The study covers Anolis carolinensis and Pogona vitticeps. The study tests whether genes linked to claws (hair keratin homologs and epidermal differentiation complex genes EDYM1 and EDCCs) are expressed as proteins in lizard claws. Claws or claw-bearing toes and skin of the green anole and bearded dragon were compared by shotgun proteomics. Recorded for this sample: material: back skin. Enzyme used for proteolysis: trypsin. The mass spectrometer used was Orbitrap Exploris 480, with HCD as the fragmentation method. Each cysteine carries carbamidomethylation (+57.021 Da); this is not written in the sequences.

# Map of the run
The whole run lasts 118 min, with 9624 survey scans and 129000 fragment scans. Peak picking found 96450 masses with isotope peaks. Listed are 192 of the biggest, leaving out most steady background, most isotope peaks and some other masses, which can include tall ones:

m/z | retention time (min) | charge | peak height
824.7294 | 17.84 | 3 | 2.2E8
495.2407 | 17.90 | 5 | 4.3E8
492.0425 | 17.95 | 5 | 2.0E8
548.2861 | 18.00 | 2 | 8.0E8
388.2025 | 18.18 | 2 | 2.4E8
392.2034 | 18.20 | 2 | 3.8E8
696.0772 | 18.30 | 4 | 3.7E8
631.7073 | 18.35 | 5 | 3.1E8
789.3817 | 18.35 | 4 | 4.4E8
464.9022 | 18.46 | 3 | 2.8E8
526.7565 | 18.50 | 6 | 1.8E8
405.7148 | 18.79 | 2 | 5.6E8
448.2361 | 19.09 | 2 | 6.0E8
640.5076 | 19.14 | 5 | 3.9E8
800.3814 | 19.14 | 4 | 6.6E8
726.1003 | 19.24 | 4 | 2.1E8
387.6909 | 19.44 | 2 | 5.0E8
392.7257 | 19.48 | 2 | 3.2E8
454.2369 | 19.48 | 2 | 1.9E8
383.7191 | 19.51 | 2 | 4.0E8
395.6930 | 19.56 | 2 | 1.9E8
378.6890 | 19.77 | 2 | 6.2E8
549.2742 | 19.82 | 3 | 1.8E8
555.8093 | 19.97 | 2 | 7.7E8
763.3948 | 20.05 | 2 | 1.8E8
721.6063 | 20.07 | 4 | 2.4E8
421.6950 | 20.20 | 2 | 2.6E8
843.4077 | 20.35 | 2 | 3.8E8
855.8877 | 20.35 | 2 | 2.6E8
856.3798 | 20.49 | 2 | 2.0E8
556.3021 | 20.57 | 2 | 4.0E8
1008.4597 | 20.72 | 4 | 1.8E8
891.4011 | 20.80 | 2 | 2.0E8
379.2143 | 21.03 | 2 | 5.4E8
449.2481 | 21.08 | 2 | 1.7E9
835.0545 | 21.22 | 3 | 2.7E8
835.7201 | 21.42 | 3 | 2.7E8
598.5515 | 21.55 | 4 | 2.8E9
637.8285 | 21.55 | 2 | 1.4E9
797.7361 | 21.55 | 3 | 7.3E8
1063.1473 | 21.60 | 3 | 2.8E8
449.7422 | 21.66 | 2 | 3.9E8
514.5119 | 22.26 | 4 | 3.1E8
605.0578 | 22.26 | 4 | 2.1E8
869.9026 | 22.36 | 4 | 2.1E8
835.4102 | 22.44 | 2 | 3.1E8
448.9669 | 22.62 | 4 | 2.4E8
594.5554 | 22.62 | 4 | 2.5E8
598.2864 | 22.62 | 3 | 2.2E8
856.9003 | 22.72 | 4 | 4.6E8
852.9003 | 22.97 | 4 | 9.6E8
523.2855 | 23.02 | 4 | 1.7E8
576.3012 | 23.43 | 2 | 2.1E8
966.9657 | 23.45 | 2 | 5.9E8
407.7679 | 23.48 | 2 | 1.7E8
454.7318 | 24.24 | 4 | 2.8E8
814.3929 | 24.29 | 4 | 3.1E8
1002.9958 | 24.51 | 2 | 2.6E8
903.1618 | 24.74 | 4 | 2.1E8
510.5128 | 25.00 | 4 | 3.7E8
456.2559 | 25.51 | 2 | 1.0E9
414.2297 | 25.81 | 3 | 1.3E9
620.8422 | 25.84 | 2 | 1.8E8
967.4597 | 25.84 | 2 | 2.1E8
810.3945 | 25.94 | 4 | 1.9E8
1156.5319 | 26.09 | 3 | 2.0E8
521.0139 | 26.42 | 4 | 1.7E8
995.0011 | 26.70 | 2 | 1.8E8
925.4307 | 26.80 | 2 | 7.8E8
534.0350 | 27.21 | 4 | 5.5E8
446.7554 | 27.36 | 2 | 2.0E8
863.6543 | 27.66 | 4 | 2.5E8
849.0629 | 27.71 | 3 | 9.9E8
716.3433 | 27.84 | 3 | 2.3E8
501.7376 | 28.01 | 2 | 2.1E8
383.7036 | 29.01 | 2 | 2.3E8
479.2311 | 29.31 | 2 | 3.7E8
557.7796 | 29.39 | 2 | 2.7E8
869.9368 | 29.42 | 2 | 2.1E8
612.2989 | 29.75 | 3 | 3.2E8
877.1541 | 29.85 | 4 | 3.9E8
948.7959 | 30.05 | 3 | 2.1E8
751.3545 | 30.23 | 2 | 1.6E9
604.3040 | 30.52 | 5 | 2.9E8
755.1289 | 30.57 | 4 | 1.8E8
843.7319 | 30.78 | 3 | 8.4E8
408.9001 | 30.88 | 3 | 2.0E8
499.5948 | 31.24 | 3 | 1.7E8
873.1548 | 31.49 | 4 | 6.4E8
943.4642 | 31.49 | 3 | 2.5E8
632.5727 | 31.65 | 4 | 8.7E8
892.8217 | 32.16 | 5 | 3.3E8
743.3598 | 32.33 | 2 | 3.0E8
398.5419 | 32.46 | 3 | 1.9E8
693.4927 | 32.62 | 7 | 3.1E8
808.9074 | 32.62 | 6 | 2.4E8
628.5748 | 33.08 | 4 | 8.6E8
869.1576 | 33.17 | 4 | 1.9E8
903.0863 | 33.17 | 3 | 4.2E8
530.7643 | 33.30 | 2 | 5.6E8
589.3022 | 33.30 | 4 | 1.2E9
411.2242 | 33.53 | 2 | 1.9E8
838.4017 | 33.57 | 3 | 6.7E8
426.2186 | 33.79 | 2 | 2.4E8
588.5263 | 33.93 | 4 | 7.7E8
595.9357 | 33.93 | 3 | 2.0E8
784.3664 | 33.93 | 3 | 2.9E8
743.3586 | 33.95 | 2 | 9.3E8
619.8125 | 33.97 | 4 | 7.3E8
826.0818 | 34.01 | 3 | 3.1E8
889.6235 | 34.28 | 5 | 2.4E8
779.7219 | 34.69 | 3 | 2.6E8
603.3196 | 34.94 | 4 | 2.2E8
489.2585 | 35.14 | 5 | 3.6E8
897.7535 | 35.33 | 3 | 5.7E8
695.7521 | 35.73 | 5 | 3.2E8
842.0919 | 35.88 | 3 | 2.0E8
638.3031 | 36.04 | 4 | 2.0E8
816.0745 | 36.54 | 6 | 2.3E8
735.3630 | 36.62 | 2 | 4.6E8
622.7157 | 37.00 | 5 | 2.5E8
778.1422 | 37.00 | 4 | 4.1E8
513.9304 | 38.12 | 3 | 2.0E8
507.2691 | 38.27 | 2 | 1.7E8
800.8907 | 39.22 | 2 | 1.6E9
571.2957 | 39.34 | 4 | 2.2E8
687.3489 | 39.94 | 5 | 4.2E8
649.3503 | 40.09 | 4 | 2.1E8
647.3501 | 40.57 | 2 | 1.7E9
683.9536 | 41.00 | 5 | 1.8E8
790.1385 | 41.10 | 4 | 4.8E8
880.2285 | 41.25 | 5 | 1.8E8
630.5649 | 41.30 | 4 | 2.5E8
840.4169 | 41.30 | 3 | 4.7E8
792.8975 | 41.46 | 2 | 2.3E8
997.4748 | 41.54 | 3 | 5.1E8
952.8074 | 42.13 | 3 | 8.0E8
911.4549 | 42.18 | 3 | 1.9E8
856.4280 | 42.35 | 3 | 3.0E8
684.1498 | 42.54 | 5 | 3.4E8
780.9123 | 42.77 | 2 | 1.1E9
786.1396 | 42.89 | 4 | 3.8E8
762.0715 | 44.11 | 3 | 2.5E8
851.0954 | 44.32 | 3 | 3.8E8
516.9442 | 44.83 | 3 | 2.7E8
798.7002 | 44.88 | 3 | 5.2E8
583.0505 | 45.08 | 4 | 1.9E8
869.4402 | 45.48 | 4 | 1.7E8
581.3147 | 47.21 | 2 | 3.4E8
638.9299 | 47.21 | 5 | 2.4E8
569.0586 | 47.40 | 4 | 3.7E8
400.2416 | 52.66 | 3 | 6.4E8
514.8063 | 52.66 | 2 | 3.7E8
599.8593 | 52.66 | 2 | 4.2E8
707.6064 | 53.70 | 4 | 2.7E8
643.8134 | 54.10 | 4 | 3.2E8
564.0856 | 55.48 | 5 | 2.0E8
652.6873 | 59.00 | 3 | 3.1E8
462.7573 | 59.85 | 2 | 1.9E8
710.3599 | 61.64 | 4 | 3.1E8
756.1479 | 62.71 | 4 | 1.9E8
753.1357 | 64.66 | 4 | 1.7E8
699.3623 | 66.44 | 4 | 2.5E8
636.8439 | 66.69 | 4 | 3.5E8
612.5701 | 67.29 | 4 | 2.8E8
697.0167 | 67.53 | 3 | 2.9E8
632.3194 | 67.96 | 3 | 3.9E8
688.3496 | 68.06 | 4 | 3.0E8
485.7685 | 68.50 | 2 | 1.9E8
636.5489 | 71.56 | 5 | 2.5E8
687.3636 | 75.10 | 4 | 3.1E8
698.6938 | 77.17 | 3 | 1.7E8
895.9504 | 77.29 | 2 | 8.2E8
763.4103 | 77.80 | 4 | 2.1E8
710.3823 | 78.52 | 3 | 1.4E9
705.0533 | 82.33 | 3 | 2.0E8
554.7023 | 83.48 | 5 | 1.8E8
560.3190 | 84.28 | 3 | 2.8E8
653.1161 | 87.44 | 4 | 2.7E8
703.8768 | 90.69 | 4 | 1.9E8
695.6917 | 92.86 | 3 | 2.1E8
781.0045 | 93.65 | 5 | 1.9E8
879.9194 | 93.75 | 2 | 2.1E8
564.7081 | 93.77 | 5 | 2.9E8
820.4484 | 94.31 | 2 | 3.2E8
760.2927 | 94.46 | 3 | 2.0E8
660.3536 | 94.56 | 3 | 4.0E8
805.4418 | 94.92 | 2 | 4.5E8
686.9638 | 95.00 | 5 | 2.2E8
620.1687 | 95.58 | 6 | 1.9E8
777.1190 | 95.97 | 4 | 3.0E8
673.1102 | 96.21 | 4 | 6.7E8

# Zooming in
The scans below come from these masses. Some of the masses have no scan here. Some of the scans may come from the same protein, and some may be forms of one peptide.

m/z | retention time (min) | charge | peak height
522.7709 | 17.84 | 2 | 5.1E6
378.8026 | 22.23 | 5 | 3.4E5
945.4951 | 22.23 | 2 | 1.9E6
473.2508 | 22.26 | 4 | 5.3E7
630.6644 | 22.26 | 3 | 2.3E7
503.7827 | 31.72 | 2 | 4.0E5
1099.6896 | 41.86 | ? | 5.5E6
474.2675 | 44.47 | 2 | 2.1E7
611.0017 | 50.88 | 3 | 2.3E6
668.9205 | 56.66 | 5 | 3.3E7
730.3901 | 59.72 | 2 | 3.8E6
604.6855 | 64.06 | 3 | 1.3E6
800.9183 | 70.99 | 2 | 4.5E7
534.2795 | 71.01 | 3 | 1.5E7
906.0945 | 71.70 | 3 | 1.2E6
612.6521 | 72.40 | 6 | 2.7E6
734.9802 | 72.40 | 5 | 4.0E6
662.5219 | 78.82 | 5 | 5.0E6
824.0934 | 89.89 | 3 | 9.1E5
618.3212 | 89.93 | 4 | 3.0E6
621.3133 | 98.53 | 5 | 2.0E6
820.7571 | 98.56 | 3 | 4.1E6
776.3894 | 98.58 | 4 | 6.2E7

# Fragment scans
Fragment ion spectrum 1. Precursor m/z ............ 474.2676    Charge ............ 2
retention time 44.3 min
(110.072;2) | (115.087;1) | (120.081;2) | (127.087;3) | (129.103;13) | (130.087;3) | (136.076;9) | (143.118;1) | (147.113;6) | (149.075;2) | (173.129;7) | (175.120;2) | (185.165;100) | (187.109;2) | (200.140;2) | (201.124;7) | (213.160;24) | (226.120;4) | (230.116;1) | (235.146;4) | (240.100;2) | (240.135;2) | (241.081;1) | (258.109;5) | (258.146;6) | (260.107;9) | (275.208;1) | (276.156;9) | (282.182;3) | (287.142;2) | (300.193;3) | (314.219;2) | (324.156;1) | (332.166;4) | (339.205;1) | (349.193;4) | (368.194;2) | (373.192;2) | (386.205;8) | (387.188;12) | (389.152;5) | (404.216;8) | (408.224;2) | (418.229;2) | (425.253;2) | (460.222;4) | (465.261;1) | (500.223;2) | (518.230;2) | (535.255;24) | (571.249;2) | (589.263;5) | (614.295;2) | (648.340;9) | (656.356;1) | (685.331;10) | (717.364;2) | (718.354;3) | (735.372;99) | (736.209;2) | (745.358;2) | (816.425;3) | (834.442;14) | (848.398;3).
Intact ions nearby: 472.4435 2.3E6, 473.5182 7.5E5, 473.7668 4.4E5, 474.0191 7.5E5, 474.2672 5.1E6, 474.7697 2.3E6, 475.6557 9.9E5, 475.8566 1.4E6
Top hit: LVSLMQEK
Confidence: very high, 99%
Source protein: a variant or close relative of Myosin-4-like (LOC110075058, A0ABM5FMB9)
Ion assignments:
y1-H2O	129.103
y1-NH3	130.087
y1	147.113
internal SL-CO	173.129
a2	185.165
internal VS	187.109
internal SL	201.124
b2	213.160
internal QE-CO	230.116
internal QE-H2O	240.100
internal QE	258.109
y2-H2O	258.146
internal MQ	260.107
y2	276.156
b3-H2O	282.182
b3	300.193
internal SLM	332.166
y6²⁺	368.194
internal LMQ	373.192
y3-H2O	386.205
y3-NH3	387.188
internal MQE	389.152
y3	404.216
internal SLMQ	460.222
prec-H2O²⁺	465.261
y4-NH3	518.230
y4	535.255
y5	648.340
y6-H2O	717.364
y6	735.372
y7-H2O	816.425
y7	834.442

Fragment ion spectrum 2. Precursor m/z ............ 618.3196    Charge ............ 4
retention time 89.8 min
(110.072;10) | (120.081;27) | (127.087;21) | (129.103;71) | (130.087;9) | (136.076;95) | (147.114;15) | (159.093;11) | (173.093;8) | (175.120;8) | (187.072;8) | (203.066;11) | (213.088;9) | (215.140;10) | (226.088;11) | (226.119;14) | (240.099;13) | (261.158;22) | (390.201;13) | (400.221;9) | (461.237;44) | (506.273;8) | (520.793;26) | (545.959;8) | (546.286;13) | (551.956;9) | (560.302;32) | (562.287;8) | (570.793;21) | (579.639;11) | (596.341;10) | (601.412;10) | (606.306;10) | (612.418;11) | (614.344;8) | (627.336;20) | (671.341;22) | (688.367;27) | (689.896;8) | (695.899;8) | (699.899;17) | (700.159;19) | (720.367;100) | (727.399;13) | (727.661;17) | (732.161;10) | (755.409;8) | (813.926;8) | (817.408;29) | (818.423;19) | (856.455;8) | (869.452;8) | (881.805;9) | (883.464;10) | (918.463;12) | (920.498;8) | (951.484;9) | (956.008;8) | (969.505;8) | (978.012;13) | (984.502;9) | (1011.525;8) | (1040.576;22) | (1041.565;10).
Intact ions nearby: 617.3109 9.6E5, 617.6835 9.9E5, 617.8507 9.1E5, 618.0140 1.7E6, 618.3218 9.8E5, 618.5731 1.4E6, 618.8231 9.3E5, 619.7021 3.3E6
Top hit: RENKNLQQEIADLTEQVAEGGK
Confidence: very high, 99%
Source protein: a variant or close relative of Myosin-4-like (LOC110075058, A0ABM5FMB9)
Ion assignments:
y1-H2O	129.103
y1-NH3	130.087
y1	147.114
y3	261.158
y4	390.201
y5	461.237
b8²⁺	506.273
b14³⁺	551.956
y6	560.302
b9-NH3²⁺	562.287
b9²⁺	570.793
b10²⁺	627.336
y7-NH3	671.341
y7	688.367
b12²⁺	720.367
b6	755.409
y8	817.408
b14-H2O²⁺	818.423
b7	883.464
y9	918.463
b8	1011.525

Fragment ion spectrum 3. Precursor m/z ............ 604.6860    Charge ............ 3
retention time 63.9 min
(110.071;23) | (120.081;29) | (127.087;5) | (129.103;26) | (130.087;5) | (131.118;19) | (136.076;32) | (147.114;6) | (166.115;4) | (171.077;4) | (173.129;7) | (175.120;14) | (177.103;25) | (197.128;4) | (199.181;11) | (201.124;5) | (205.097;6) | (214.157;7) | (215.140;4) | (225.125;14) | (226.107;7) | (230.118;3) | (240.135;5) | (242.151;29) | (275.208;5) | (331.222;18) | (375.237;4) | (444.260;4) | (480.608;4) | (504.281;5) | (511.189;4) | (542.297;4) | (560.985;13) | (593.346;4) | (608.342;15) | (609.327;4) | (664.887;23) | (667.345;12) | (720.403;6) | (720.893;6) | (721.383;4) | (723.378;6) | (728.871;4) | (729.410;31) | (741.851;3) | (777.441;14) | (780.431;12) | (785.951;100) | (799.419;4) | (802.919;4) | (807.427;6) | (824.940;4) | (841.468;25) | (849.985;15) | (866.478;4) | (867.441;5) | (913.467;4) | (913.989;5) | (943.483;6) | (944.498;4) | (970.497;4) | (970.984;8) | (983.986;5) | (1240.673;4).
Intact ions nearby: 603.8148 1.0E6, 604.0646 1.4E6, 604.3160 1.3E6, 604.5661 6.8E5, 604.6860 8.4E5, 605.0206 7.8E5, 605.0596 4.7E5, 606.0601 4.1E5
Top hit: IQLELTQVKAEIDRR
Confidence: very high, 99%
Source protein: a variant or close relative of Myosin-4-like (LOC110075058, A0ABM5FMB9)
Ion assignments:
y2²⁺	166.115
y1	175.120
internal LT-H2O	197.128
a2	214.157
internal LT	215.140
b2-NH3	225.125
b2	242.151
y2	331.222
y7²⁺	444.260
y10²⁺	608.342
y11²⁺	664.887
y12-H2O²⁺	720.403
y12-NH3²⁺	720.893
y12²⁺	729.410
y13-NH3²⁺	777.441
y13²⁺	785.951
y14-NH3²⁺	841.468
y14²⁺	849.985

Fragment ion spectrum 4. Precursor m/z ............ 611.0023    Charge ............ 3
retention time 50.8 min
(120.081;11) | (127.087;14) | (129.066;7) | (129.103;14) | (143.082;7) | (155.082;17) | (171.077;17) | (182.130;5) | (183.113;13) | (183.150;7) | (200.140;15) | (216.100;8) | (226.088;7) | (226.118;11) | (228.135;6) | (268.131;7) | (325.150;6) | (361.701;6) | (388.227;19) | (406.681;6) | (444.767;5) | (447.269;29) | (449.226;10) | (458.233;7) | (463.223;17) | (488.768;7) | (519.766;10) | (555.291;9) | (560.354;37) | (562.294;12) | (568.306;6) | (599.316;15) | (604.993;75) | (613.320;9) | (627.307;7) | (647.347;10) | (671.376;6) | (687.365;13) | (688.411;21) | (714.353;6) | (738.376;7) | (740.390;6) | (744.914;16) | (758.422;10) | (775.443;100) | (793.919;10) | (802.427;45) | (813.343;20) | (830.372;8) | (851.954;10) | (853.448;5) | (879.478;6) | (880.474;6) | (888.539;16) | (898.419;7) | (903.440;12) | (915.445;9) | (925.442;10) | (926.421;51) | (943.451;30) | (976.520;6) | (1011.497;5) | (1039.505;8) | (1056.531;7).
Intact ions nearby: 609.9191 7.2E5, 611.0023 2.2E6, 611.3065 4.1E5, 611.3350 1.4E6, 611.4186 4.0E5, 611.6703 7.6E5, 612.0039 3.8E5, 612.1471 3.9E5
Top hit: QVDERDSLISQLSRGK
Confidence: high, 90%
Source protein: a variant or close relative of Myosin-4-like (LOC110075058, A0ABM5FMB9)
Ion assignments:
y1-H2O	129.103
a2	200.140
internal SQ	216.100
b2	228.135
b3-H2O	325.150
y7²⁺	388.227
b7-H2O²⁺	406.681
y8²⁺	444.767
y4	447.269
b8-H2O²⁺	463.223
b9-H2O²⁺	519.766
y5	560.354
y15³⁺	568.306
prec-H2O³⁺	604.993
b11-H2O²⁺	627.307
y6-NH3	671.376
y6	688.411
y13²⁺	744.914
y7-NH3	758.422
y7	775.443
y14-NH3²⁺	793.919
y14²⁺	802.427
b7-NH3	813.343
b7	830.372
y15²⁺	851.954
y8	888.539
b8-H2O	925.442
b8-NH3	926.421
b8	943.451
b9-NH3	1039.505
b9	1056.531

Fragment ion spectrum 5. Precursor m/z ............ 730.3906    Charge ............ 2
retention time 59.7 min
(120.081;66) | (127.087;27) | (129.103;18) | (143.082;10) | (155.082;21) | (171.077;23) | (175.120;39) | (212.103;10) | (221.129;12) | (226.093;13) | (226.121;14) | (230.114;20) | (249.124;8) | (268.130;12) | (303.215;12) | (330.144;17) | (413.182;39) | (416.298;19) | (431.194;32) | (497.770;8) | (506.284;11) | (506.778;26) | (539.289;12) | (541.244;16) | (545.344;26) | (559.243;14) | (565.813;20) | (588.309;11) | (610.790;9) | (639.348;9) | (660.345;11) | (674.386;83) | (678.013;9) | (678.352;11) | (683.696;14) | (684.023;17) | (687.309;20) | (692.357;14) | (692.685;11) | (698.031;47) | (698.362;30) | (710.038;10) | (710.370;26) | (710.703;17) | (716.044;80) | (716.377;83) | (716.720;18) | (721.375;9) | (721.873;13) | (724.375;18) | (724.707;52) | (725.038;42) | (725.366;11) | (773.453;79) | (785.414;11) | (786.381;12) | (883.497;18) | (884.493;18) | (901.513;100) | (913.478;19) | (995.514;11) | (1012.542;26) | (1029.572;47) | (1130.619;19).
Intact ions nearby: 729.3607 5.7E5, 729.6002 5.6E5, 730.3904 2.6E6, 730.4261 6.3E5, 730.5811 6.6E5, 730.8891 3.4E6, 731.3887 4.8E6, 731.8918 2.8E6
Top hit: [Gln->pyro-Glu]-QAFTQQVEELKR
Confidence: high, 90%
Source protein: a variant or close relative of Myosin-4-like (LOC110075058, A0ABM5FMB9)
Ion assignments:
imm(F)	120.081
a2	155.082
y1	175.120
internal TQ-H2O	212.103
internal FT-CO	221.129
internal TQ	230.114
internal FT	249.124
y2	303.215
b3	330.144
b4-H2O	413.182
y3	416.298
b4	431.194
y8-H2O²⁺	506.284
y8-NH3²⁺	506.778
b5-H2O	541.244
y4	545.344
y9²⁺	565.813
y10²⁺	639.348
y5	674.386
b6	687.309
prec-H2O²⁺	721.375
prec-NH3²⁺	721.873
y6	773.453
b7	786.381
y7-H2O	883.497
y7-NH3	884.493
y7	901.513
y8-NH3	1012.542
y8	1029.572
y9	1130.619

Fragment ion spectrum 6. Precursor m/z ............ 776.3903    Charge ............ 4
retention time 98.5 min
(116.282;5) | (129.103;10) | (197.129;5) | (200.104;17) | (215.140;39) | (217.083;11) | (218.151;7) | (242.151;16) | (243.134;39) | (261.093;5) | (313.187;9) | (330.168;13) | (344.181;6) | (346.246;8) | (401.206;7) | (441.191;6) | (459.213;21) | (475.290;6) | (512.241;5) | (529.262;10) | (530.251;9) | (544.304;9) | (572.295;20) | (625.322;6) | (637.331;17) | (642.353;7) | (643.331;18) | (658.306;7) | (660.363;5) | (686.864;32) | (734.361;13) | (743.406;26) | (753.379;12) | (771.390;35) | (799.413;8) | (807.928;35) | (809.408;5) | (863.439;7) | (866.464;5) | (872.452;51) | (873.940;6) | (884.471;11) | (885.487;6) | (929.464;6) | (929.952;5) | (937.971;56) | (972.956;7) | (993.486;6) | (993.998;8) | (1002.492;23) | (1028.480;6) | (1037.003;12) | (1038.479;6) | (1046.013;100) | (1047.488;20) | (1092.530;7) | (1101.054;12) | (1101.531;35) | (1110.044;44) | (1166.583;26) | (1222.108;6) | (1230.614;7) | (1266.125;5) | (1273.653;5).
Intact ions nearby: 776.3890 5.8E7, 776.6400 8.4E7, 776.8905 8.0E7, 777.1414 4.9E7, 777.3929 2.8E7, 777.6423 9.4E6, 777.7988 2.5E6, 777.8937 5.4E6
Top hit: LETDIAQIQSEMEEIVQEARNAEEKAK
Confidence: very high, 99%
Source protein: a variant or close relative of Myosin-4-like (LOC110075058, A0ABM5FMB9)
Ion assignments:
y1-H2O	129.103
internal AQ	200.104
a2	215.140
internal TD	217.083
y2	218.151
internal QI	242.151
b2	243.134
internal EM	261.093
internal IAQ	313.187
internal TDI	330.168
b3	344.181
y3	346.246
internal TDIA	401.206
b4	459.213
y4	475.290
a5	544.304
b5	572.295
b6-H2O	625.322
y11²⁺	637.331
b6	643.331
y12²⁺	686.864
y13²⁺	743.406
b7-H2O	753.379
b7	771.390
y14-NH3²⁺	799.413
y14²⁺	807.928
y15-H2O²⁺	863.439
b8-H2O	866.464
y15²⁺	872.452
b8	884.471
y16-NH3²⁺	929.464
y16²⁺	937.971
y17-H2O²⁺	993.486
y17²⁺	1002.492
y18-H2O²⁺	1037.003
y18²⁺	1046.013
y19-NH3²⁺	1101.531
y19²⁺	1110.044
y20²⁺	1166.583
y21-NH3²⁺	1222.108
y21²⁺	1230.614
y22²⁺	1266.125
y11	1273.653

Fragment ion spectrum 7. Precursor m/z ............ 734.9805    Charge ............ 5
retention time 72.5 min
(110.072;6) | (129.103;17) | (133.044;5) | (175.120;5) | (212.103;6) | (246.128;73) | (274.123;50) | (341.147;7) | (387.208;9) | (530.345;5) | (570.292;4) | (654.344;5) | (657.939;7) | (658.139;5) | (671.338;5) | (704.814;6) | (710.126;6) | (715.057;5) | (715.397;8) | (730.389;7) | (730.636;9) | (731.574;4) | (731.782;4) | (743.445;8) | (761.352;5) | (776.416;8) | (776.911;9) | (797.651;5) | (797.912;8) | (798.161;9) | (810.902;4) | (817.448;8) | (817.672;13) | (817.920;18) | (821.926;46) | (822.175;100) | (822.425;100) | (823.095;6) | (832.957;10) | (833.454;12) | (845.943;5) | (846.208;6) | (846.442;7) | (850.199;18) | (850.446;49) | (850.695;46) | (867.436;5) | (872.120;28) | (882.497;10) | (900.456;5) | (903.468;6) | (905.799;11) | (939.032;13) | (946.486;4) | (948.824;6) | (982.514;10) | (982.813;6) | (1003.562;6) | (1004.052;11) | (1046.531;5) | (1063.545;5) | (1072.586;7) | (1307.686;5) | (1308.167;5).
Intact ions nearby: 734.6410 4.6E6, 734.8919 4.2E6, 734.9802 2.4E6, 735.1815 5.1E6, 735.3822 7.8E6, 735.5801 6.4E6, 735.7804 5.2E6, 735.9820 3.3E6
Top hit: CIIPNETKTPGAMDHELVLHQLRCNGVLEGIR
Confidence: high, 90%
Source protein: a variant or close relative of Myosin-4-like (LOC110075058, A0ABM5FMB9)
Ion assignments:
imm(H)	110.072
a1	133.044
y1	175.120
a2	246.128
b2	274.123
internal PNE	341.147
b3	387.208
internal PNETK	570.292
internal PNETKT	671.338
y18³⁺	715.057
y18³⁺+i	715.397
prec-NH3⁵⁺	731.574
y7	743.445
y13²⁺	776.416
y13²⁺+i	776.911
y14²⁺	832.957
y14²⁺+i	833.454
y23³⁺	872.120
y15²⁺	882.497
y24³⁺	905.799
y16²⁺	939.032
y17²⁺	1003.562
y23²⁺	1307.686

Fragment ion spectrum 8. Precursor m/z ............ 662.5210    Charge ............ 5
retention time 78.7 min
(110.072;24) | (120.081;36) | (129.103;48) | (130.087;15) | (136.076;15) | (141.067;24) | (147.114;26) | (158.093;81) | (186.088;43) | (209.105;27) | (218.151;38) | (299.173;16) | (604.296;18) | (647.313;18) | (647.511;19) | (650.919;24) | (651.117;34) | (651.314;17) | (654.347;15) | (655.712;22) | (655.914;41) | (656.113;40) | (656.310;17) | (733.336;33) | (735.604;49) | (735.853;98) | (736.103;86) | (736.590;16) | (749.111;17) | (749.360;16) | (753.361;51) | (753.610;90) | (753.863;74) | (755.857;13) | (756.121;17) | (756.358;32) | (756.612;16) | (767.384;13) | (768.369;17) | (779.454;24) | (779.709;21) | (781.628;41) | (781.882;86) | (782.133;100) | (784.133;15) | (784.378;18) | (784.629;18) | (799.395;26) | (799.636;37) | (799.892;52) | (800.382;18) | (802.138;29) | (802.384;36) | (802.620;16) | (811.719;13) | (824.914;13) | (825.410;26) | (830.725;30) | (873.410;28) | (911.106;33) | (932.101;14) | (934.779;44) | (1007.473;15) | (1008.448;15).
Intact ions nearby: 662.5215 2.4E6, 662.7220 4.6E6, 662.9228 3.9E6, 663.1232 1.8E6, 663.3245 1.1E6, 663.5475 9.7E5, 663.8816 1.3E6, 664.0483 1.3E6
Top hit: NALAHALQSARHDCDLLREQFEEEQEAK
Confidence: high, 90%
Source protein: a variant or close relative of Myosin-4-like (LOC110075058, A0ABM5FMB9)
Ion assignments:
imm(H)	110.072
imm(F)	120.081
y1-H2O	129.103
y1-NH3	130.087
y1	147.114
a2	158.093
b2	186.088
y2	218.151
b3	299.173
y5	604.296
y6	733.336
b20³⁺	767.384
y12²⁺	768.369
y13²⁺	824.914
y13²⁺+i	825.410
y20³⁺	830.725
y21³⁺	873.410
y22³⁺	911.106
y23³⁺	934.779

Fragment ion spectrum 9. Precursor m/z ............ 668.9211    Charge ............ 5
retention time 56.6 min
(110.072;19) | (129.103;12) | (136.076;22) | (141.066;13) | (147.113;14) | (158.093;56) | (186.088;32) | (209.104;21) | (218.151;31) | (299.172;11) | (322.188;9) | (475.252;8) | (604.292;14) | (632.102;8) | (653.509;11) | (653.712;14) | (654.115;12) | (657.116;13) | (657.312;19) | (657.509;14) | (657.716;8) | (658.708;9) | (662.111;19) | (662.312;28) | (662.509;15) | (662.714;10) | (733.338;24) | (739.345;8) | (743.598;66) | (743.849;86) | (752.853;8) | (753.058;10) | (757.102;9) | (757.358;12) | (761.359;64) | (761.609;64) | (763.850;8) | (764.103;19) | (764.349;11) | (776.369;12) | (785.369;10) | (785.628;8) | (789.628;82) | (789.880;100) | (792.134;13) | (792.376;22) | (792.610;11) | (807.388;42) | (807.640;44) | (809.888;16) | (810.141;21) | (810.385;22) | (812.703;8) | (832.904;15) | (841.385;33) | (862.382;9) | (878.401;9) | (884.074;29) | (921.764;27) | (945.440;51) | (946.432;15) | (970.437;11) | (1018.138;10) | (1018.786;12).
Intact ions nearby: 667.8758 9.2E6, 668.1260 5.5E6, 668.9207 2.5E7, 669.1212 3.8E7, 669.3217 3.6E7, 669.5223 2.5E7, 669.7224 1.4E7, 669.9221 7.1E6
Top hit: NALAHALQSSRHDCDLLREQYEEEQEAK
Confidence: very high, 99%
Source protein: a variant or close relative of Myosin-4-like (LOC110075058, A0ABM5FMB9)
Ion assignments:
imm(H)	110.072
y1-H2O	129.103
imm(Y)	136.076
y1	147.113
a2	158.093
b2	186.088
y2	218.151
b3	299.172
internal LAH	322.188
y4	475.252
y5	604.292
y6	733.338
y12²⁺	776.369
y13²⁺	832.904
y20³⁺	841.385
y7	862.382
y21³⁺	884.074
y22³⁺	921.764
y23³⁺	945.440
y15²⁺	970.437

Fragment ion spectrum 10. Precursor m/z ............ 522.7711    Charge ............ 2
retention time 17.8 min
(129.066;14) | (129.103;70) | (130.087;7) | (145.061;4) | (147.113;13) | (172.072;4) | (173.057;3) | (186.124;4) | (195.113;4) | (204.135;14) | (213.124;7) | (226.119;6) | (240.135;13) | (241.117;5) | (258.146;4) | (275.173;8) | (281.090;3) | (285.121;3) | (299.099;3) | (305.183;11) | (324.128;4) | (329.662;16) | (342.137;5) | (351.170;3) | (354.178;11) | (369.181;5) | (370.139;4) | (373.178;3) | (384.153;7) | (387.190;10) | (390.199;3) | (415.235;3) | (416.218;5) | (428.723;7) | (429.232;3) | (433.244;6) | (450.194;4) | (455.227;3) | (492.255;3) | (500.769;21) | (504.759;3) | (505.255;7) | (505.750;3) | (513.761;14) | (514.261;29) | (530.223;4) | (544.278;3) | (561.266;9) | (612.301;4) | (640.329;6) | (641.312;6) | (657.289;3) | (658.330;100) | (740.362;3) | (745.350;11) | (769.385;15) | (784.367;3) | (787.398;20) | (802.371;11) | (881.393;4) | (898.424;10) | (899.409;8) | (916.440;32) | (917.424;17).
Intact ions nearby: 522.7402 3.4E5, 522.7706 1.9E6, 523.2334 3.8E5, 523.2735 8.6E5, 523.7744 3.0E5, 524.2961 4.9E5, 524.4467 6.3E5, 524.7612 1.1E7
Top hit: KEEPQQTGK
Confidence: very high, 99%
Source protein: a variant or close relative of Myosin-4-like (LOC110075058, A0ABM5FMB9)
Ion assignments:
y1-H2O	129.103
y1-NH3	130.087
y1	147.113
y2-H2O	186.124
y2	204.135
b2-H2O	240.135
b2-NH3	241.117
b2	258.146
y3	305.183
internal PQQ	354.178
b3-H2O	369.181
b3	387.190
y4-H2O	415.235
y4-NH3	416.218
y4	433.244
internal PQQT	455.227
prec-H2O²⁺	513.761
prec-NH3²⁺	514.261
y5-NH3	544.278
b5	612.301
b6	740.362
y7-H2O	769.385
y7	787.398
b8	898.424
y8-NH3	899.409
y8	916.440

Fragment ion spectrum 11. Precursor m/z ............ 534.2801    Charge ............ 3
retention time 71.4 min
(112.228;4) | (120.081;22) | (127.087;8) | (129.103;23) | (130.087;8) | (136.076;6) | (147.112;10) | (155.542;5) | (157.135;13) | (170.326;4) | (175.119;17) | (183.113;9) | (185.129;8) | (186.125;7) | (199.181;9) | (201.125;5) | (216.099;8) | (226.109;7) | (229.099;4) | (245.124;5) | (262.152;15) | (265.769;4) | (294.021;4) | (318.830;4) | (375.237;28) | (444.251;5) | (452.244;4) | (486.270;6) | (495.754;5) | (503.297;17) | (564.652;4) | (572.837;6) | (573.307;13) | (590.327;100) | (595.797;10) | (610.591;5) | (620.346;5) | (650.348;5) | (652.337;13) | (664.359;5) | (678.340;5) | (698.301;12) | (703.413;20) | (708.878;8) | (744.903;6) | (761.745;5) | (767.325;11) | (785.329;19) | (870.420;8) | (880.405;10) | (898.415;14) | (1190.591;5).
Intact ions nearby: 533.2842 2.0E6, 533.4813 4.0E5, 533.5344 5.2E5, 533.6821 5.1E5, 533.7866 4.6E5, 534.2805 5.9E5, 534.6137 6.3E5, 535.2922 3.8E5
Top hit: [Gln->pyro-Glu]-QVDEKDSLISQLSR
Confidence: very high, 99%
Source protein: a variant or close relative of Myosin-4-like (LOC110075058, A0ABM5FMB9)
Ion assignments:
y1	175.119
a2	183.113
internal SL	201.125
internal SQ	216.099
y2-NH3	245.124
y2	262.152
y3	375.237
y4-NH3	486.270
y4	503.297
y5-NH3	573.307
y5	590.327
b6	698.301
y6	703.413
b7-H2O	767.325
b7	785.329
a8	870.420
b8-H2O	880.405
b8	898.415

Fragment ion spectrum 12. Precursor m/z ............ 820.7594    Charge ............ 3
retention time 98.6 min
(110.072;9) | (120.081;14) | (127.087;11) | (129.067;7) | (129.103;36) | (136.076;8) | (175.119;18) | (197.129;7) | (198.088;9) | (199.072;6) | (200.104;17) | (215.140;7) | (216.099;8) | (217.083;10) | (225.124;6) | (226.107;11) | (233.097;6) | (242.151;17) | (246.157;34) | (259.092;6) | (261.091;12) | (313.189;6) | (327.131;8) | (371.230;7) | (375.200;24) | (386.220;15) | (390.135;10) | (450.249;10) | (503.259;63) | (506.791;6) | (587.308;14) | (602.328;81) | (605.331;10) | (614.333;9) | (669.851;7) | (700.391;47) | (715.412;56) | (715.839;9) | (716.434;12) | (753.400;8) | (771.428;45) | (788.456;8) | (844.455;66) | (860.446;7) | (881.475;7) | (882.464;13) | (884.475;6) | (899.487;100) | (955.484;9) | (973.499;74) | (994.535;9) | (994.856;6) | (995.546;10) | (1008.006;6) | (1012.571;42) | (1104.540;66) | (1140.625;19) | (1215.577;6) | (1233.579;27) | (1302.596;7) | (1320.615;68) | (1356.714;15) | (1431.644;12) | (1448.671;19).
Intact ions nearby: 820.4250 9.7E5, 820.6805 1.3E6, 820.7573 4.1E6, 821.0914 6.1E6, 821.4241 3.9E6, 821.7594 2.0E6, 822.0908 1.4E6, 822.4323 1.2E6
Top hit: KLETDIAQIQSEMEEIVQEAR
Confidence: high, 90%
Source protein: a variant or close relative of Myosin-4-like (LOC110075058, A0ABM5FMB9)
Ion assignments:
y1	175.119
internal QS-H2O	198.088
internal TD-H2O	199.072
internal AQ	200.104
internal QS	216.099
internal TD	217.083
internal EM-CO	233.097
internal QI	242.151
y2	246.157
internal EE	259.092
internal EM	261.091
internal IAQ	313.189
b3	371.230
y3	375.200
b7²⁺	386.220
internal EME	390.135
b8²⁺	450.249
y4	503.259
b9²⁺	506.791
b5	587.308
y5	602.328
b11-H2O²⁺	605.331
b11²⁺	614.333
b12-H2O²⁺	669.851
b6	700.391
y6	715.412
y12-H2O²⁺	715.839
b7	771.428
y7	844.455
b8-H2O	881.475
b8-NH3	882.464
b8	899.487
y8-H2O	955.484
y8	973.499
b9-NH3	995.546
b9	1012.571
y9	1104.540
b10	1140.625
y10-H2O	1215.577
y10	1233.579
y11-H2O	1302.596
y11	1320.615
b12	1356.714
y12-NH3	1431.644
y12	1448.671

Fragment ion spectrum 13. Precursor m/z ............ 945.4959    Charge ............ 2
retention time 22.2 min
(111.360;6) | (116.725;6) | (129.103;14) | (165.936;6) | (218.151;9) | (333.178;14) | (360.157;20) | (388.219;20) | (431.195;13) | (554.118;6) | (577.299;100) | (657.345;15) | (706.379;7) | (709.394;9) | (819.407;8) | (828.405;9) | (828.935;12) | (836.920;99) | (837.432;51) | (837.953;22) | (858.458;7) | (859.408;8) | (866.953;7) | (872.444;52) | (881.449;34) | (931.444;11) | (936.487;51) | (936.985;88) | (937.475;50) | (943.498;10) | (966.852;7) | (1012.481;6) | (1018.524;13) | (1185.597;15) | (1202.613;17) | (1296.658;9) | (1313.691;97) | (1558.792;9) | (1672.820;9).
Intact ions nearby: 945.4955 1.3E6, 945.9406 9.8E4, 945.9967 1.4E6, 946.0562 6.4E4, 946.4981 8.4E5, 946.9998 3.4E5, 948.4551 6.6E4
Top hit: SEKERIEAQNKPFDAK
Confidence: high, 90%
Source protein: a variant or close relative of Myosin-4-like (LOC110075058, A0ABM5FMB9)
Ion assignments:
y1-H2O	129.103
y2	218.151
y3	333.178
internal PFD	360.157
internal PFDA	431.195
y5	577.299
b11²⁺	657.345
b14-NH3²⁺	828.405
y14-NH3²⁺	828.935
b14²⁺	836.920
b7	872.444
prec-H2O²⁺	936.487
prec-NH3²⁺	936.985
b8	943.498
y9	1018.524
b10	1185.597
b11-NH3	1296.658
b11	1313.691
b14	1672.820

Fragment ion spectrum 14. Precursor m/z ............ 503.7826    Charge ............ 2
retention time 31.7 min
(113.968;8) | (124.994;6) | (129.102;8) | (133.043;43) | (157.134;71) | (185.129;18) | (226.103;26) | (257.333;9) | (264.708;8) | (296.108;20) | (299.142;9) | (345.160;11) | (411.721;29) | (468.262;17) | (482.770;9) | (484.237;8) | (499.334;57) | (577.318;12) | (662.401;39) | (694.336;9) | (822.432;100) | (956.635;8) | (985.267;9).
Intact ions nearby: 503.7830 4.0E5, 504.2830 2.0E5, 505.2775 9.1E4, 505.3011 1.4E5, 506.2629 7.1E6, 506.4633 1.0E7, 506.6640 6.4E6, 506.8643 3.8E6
Top hit: ALCYPRVK
Confidence: very high, 99%
Source protein: a variant or close relative of Myosin-4-like (LOC110075058, A0ABM5FMB9)
Ion assignments:
y1-H2O	129.102
imm(C(cam))	133.043
a2	157.134
b2	185.129
b3	345.160
y6²⁺	411.721
y7²⁺	468.262
y4	499.334
y5	662.401
y6	822.432

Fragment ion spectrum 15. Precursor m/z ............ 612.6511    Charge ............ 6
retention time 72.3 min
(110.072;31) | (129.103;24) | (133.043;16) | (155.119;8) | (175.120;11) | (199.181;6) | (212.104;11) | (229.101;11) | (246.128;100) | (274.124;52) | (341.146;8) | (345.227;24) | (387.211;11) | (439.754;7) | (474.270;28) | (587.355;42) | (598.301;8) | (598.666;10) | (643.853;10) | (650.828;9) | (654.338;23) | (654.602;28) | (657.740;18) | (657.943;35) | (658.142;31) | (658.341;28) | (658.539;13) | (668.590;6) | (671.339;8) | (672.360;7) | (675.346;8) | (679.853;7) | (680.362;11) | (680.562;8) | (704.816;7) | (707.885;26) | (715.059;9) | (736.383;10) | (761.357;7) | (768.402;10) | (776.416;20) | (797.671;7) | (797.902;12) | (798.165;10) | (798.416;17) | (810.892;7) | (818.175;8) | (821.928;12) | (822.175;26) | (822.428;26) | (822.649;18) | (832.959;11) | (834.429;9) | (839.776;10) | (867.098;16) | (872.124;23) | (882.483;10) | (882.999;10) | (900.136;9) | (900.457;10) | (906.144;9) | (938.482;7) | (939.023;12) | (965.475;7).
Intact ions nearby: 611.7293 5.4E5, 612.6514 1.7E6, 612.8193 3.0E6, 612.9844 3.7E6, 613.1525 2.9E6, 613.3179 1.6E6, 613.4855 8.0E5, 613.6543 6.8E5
The same neutral mass as scan 7, at another charge and at about the same time. Recurring here: scan 7's b3, y1, y13²⁺, y14²⁺, y15²⁺, y16²⁺, y18³⁺ and y23³⁺.
Top hit: CIIPNETKTPGAMDHELVLHQLRCNGVLEGIR
Confidence: very high, 99%
Source protein: a variant or close relative of Myosin-4-like (LOC110075058, A0ABM5FMB9)
Ion assignments:
imm(H)	110.072
a1	133.043
y1	175.120
internal PN	212.104
a2	246.128
b2	274.124
internal PNE	341.146
y3	345.227
b3	387.211
y4	474.270
y5	587.355
b5	598.301
y11²⁺	643.853
internal PNETKT	671.339
y12²⁺	707.885
y18³⁺	715.059
y13²⁺	776.416
y14²⁺	832.959
y22³⁺	839.776
y23³⁺	872.124
y15²⁺	882.483
b8-H2O	938.482
y16²⁺	939.023

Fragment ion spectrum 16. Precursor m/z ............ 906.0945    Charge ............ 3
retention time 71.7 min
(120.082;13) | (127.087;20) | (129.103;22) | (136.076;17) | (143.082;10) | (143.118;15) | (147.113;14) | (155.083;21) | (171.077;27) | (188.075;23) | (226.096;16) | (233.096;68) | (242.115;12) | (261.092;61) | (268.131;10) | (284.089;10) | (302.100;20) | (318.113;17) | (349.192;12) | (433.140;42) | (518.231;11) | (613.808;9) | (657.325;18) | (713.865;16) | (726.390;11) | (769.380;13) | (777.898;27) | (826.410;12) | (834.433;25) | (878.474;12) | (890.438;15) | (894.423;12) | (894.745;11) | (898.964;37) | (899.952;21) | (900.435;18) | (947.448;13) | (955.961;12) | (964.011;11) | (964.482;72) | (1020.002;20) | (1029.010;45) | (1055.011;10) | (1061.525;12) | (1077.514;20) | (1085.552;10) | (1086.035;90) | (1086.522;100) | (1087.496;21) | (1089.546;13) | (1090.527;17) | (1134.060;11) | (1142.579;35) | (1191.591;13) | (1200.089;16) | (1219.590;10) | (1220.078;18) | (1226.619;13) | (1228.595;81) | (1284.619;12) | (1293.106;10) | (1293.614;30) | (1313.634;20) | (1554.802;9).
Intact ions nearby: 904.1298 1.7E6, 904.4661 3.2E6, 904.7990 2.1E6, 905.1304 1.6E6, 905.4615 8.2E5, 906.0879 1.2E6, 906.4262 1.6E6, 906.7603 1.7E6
Top hit: MEGDLNEMEIQLSHANRQAAEAMK
Confidence: very high, 98%
Source protein: a variant or close relative of Myosin-4-like (LOC110075058, A0ABM5FMB9)
Ion assignments:
y1-H2O	129.103
internal AA	143.082
y1	147.113
a2	233.096
b2	261.092
internal EGD-H2O	284.089
internal EGD	302.100
b3	318.113
y3	349.192
b4	433.140
y11²⁺	613.808
y12²⁺	657.325
y13²⁺	713.865
y14-NH3²⁺	769.380
y14²⁺	777.898
y15²⁺	834.433
y16-NH3²⁺	890.438
y16²⁺	898.964
y17-NH3²⁺	955.961
y17²⁺	964.482
y18-H2O²⁺	1020.002
y18²⁺	1029.010
y19-NH3²⁺	1077.514
y19²⁺	1086.035
y10	1089.546
y20-NH3²⁺	1134.060
y20²⁺	1142.579
y21²⁺	1200.089
y22-H2O²⁺	1219.590
b22²⁺	1220.078
y11	1226.619
y22²⁺	1228.595
y23-NH3²⁺	1284.619
y23²⁺	1293.106
y23²⁺+i	1293.614
y12	1313.634
y14	1554.802

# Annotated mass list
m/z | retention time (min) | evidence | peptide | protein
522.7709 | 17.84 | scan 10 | KEEPQQTGK | a variant or close relative of Myosin-4-like (A0ABM5FMB9)
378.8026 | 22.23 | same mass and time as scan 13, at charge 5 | SEKERIEAQNKPFDAK | a variant or close relative of Myosin-4-like (A0ABM5FMB9)
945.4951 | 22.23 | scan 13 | SEKERIEAQNKPFDAK | a variant or close relative of Myosin-4-like (A0ABM5FMB9)
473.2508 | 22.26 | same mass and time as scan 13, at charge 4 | SEKERIEAQNKPFDAK | a variant or close relative of Myosin-4-like (A0ABM5FMB9)
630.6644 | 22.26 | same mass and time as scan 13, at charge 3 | SEKERIEAQNKPFDAK | a variant or close relative of Myosin-4-like (A0ABM5FMB9)
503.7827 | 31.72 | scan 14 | ALCYPRVK | a variant or close relative of Myosin-4-like (A0ABM5FMB9)
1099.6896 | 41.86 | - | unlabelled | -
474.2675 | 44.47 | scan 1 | LVSLMQEK | a variant or close relative of Myosin-4-like (A0ABM5FMB9)
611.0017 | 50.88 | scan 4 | QVDERDSLISQLSRGK | a variant or close relative of Myosin-4-like (A0ABM5FMB9)
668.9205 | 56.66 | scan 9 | NALAHALQSSRHDCDLLREQYEEEQEAK | a variant or close relative of Myosin-4-like (A0ABM5FMB9)
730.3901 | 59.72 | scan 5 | [Gln->pyro-Glu]-QAFTQQVEELKR | a variant or close relative of Myosin-4-like (A0ABM5FMB9)
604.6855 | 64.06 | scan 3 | IQLELTQVKAEIDRR | a variant or close relative of Myosin-4-like (A0ABM5FMB9)
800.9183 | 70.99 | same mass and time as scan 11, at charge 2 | [Gln->pyro-Glu]-QVDEKDSLISQLSR | a variant or close relative of Myosin-4-like (A0ABM5FMB9)
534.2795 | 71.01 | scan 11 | [Gln->pyro-Glu]-QVDEKDSLISQLSR | a variant or close relative of Myosin-4-like (A0ABM5FMB9)
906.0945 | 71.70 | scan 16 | MEGDLNEMEIQLSHANRQAAEAMK | a variant or close relative of Myosin-4-like (A0ABM5FMB9)
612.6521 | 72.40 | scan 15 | CIIPNETKTPGAMDHELVLHQLRCNGVLEGIR | a variant or close relative of Myosin-4-like (A0ABM5FMB9)
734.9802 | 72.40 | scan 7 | CIIPNETKTPGAMDHELVLHQLRCNGVLEGIR | a variant or close relative of Myosin-4-like (A0ABM5FMB9)
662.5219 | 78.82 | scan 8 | NALAHALQSARHDCDLLREQFEEEQEAK | a variant or close relative of Myosin-4-like (A0ABM5FMB9)
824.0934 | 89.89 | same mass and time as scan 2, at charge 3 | RENKNLQQEIADLTEQVAEGGK | a variant or close relative of Myosin-4-like (A0ABM5FMB9)
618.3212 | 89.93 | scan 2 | RENKNLQQEIADLTEQVAEGGK | a variant or close relative of Myosin-4-like (A0ABM5FMB9)
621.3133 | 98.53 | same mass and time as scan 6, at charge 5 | LETDIAQIQSEMEEIVQEARNAEEKAK | a variant or close relative of Myosin-4-like (A0ABM5FMB9)
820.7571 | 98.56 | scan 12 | KLETDIAQIQSEMEEIVQEAR | a variant or close relative of Myosin-4-like (A0ABM5FMB9)
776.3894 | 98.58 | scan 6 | LETDIAQIQSEMEEIVQEARNAEEKAK | a variant or close relative of Myosin-4-like (A0ABM5FMB9)

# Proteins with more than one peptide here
- Scans 1, 2, 3, 4, 5, 6, 7, 8, 9, 10, 11, 12, 13, 14, 15 and 16: 15 peptides of Myosin-4-like (LOC110075058, A0ABM5FMB9) or of its close relatives.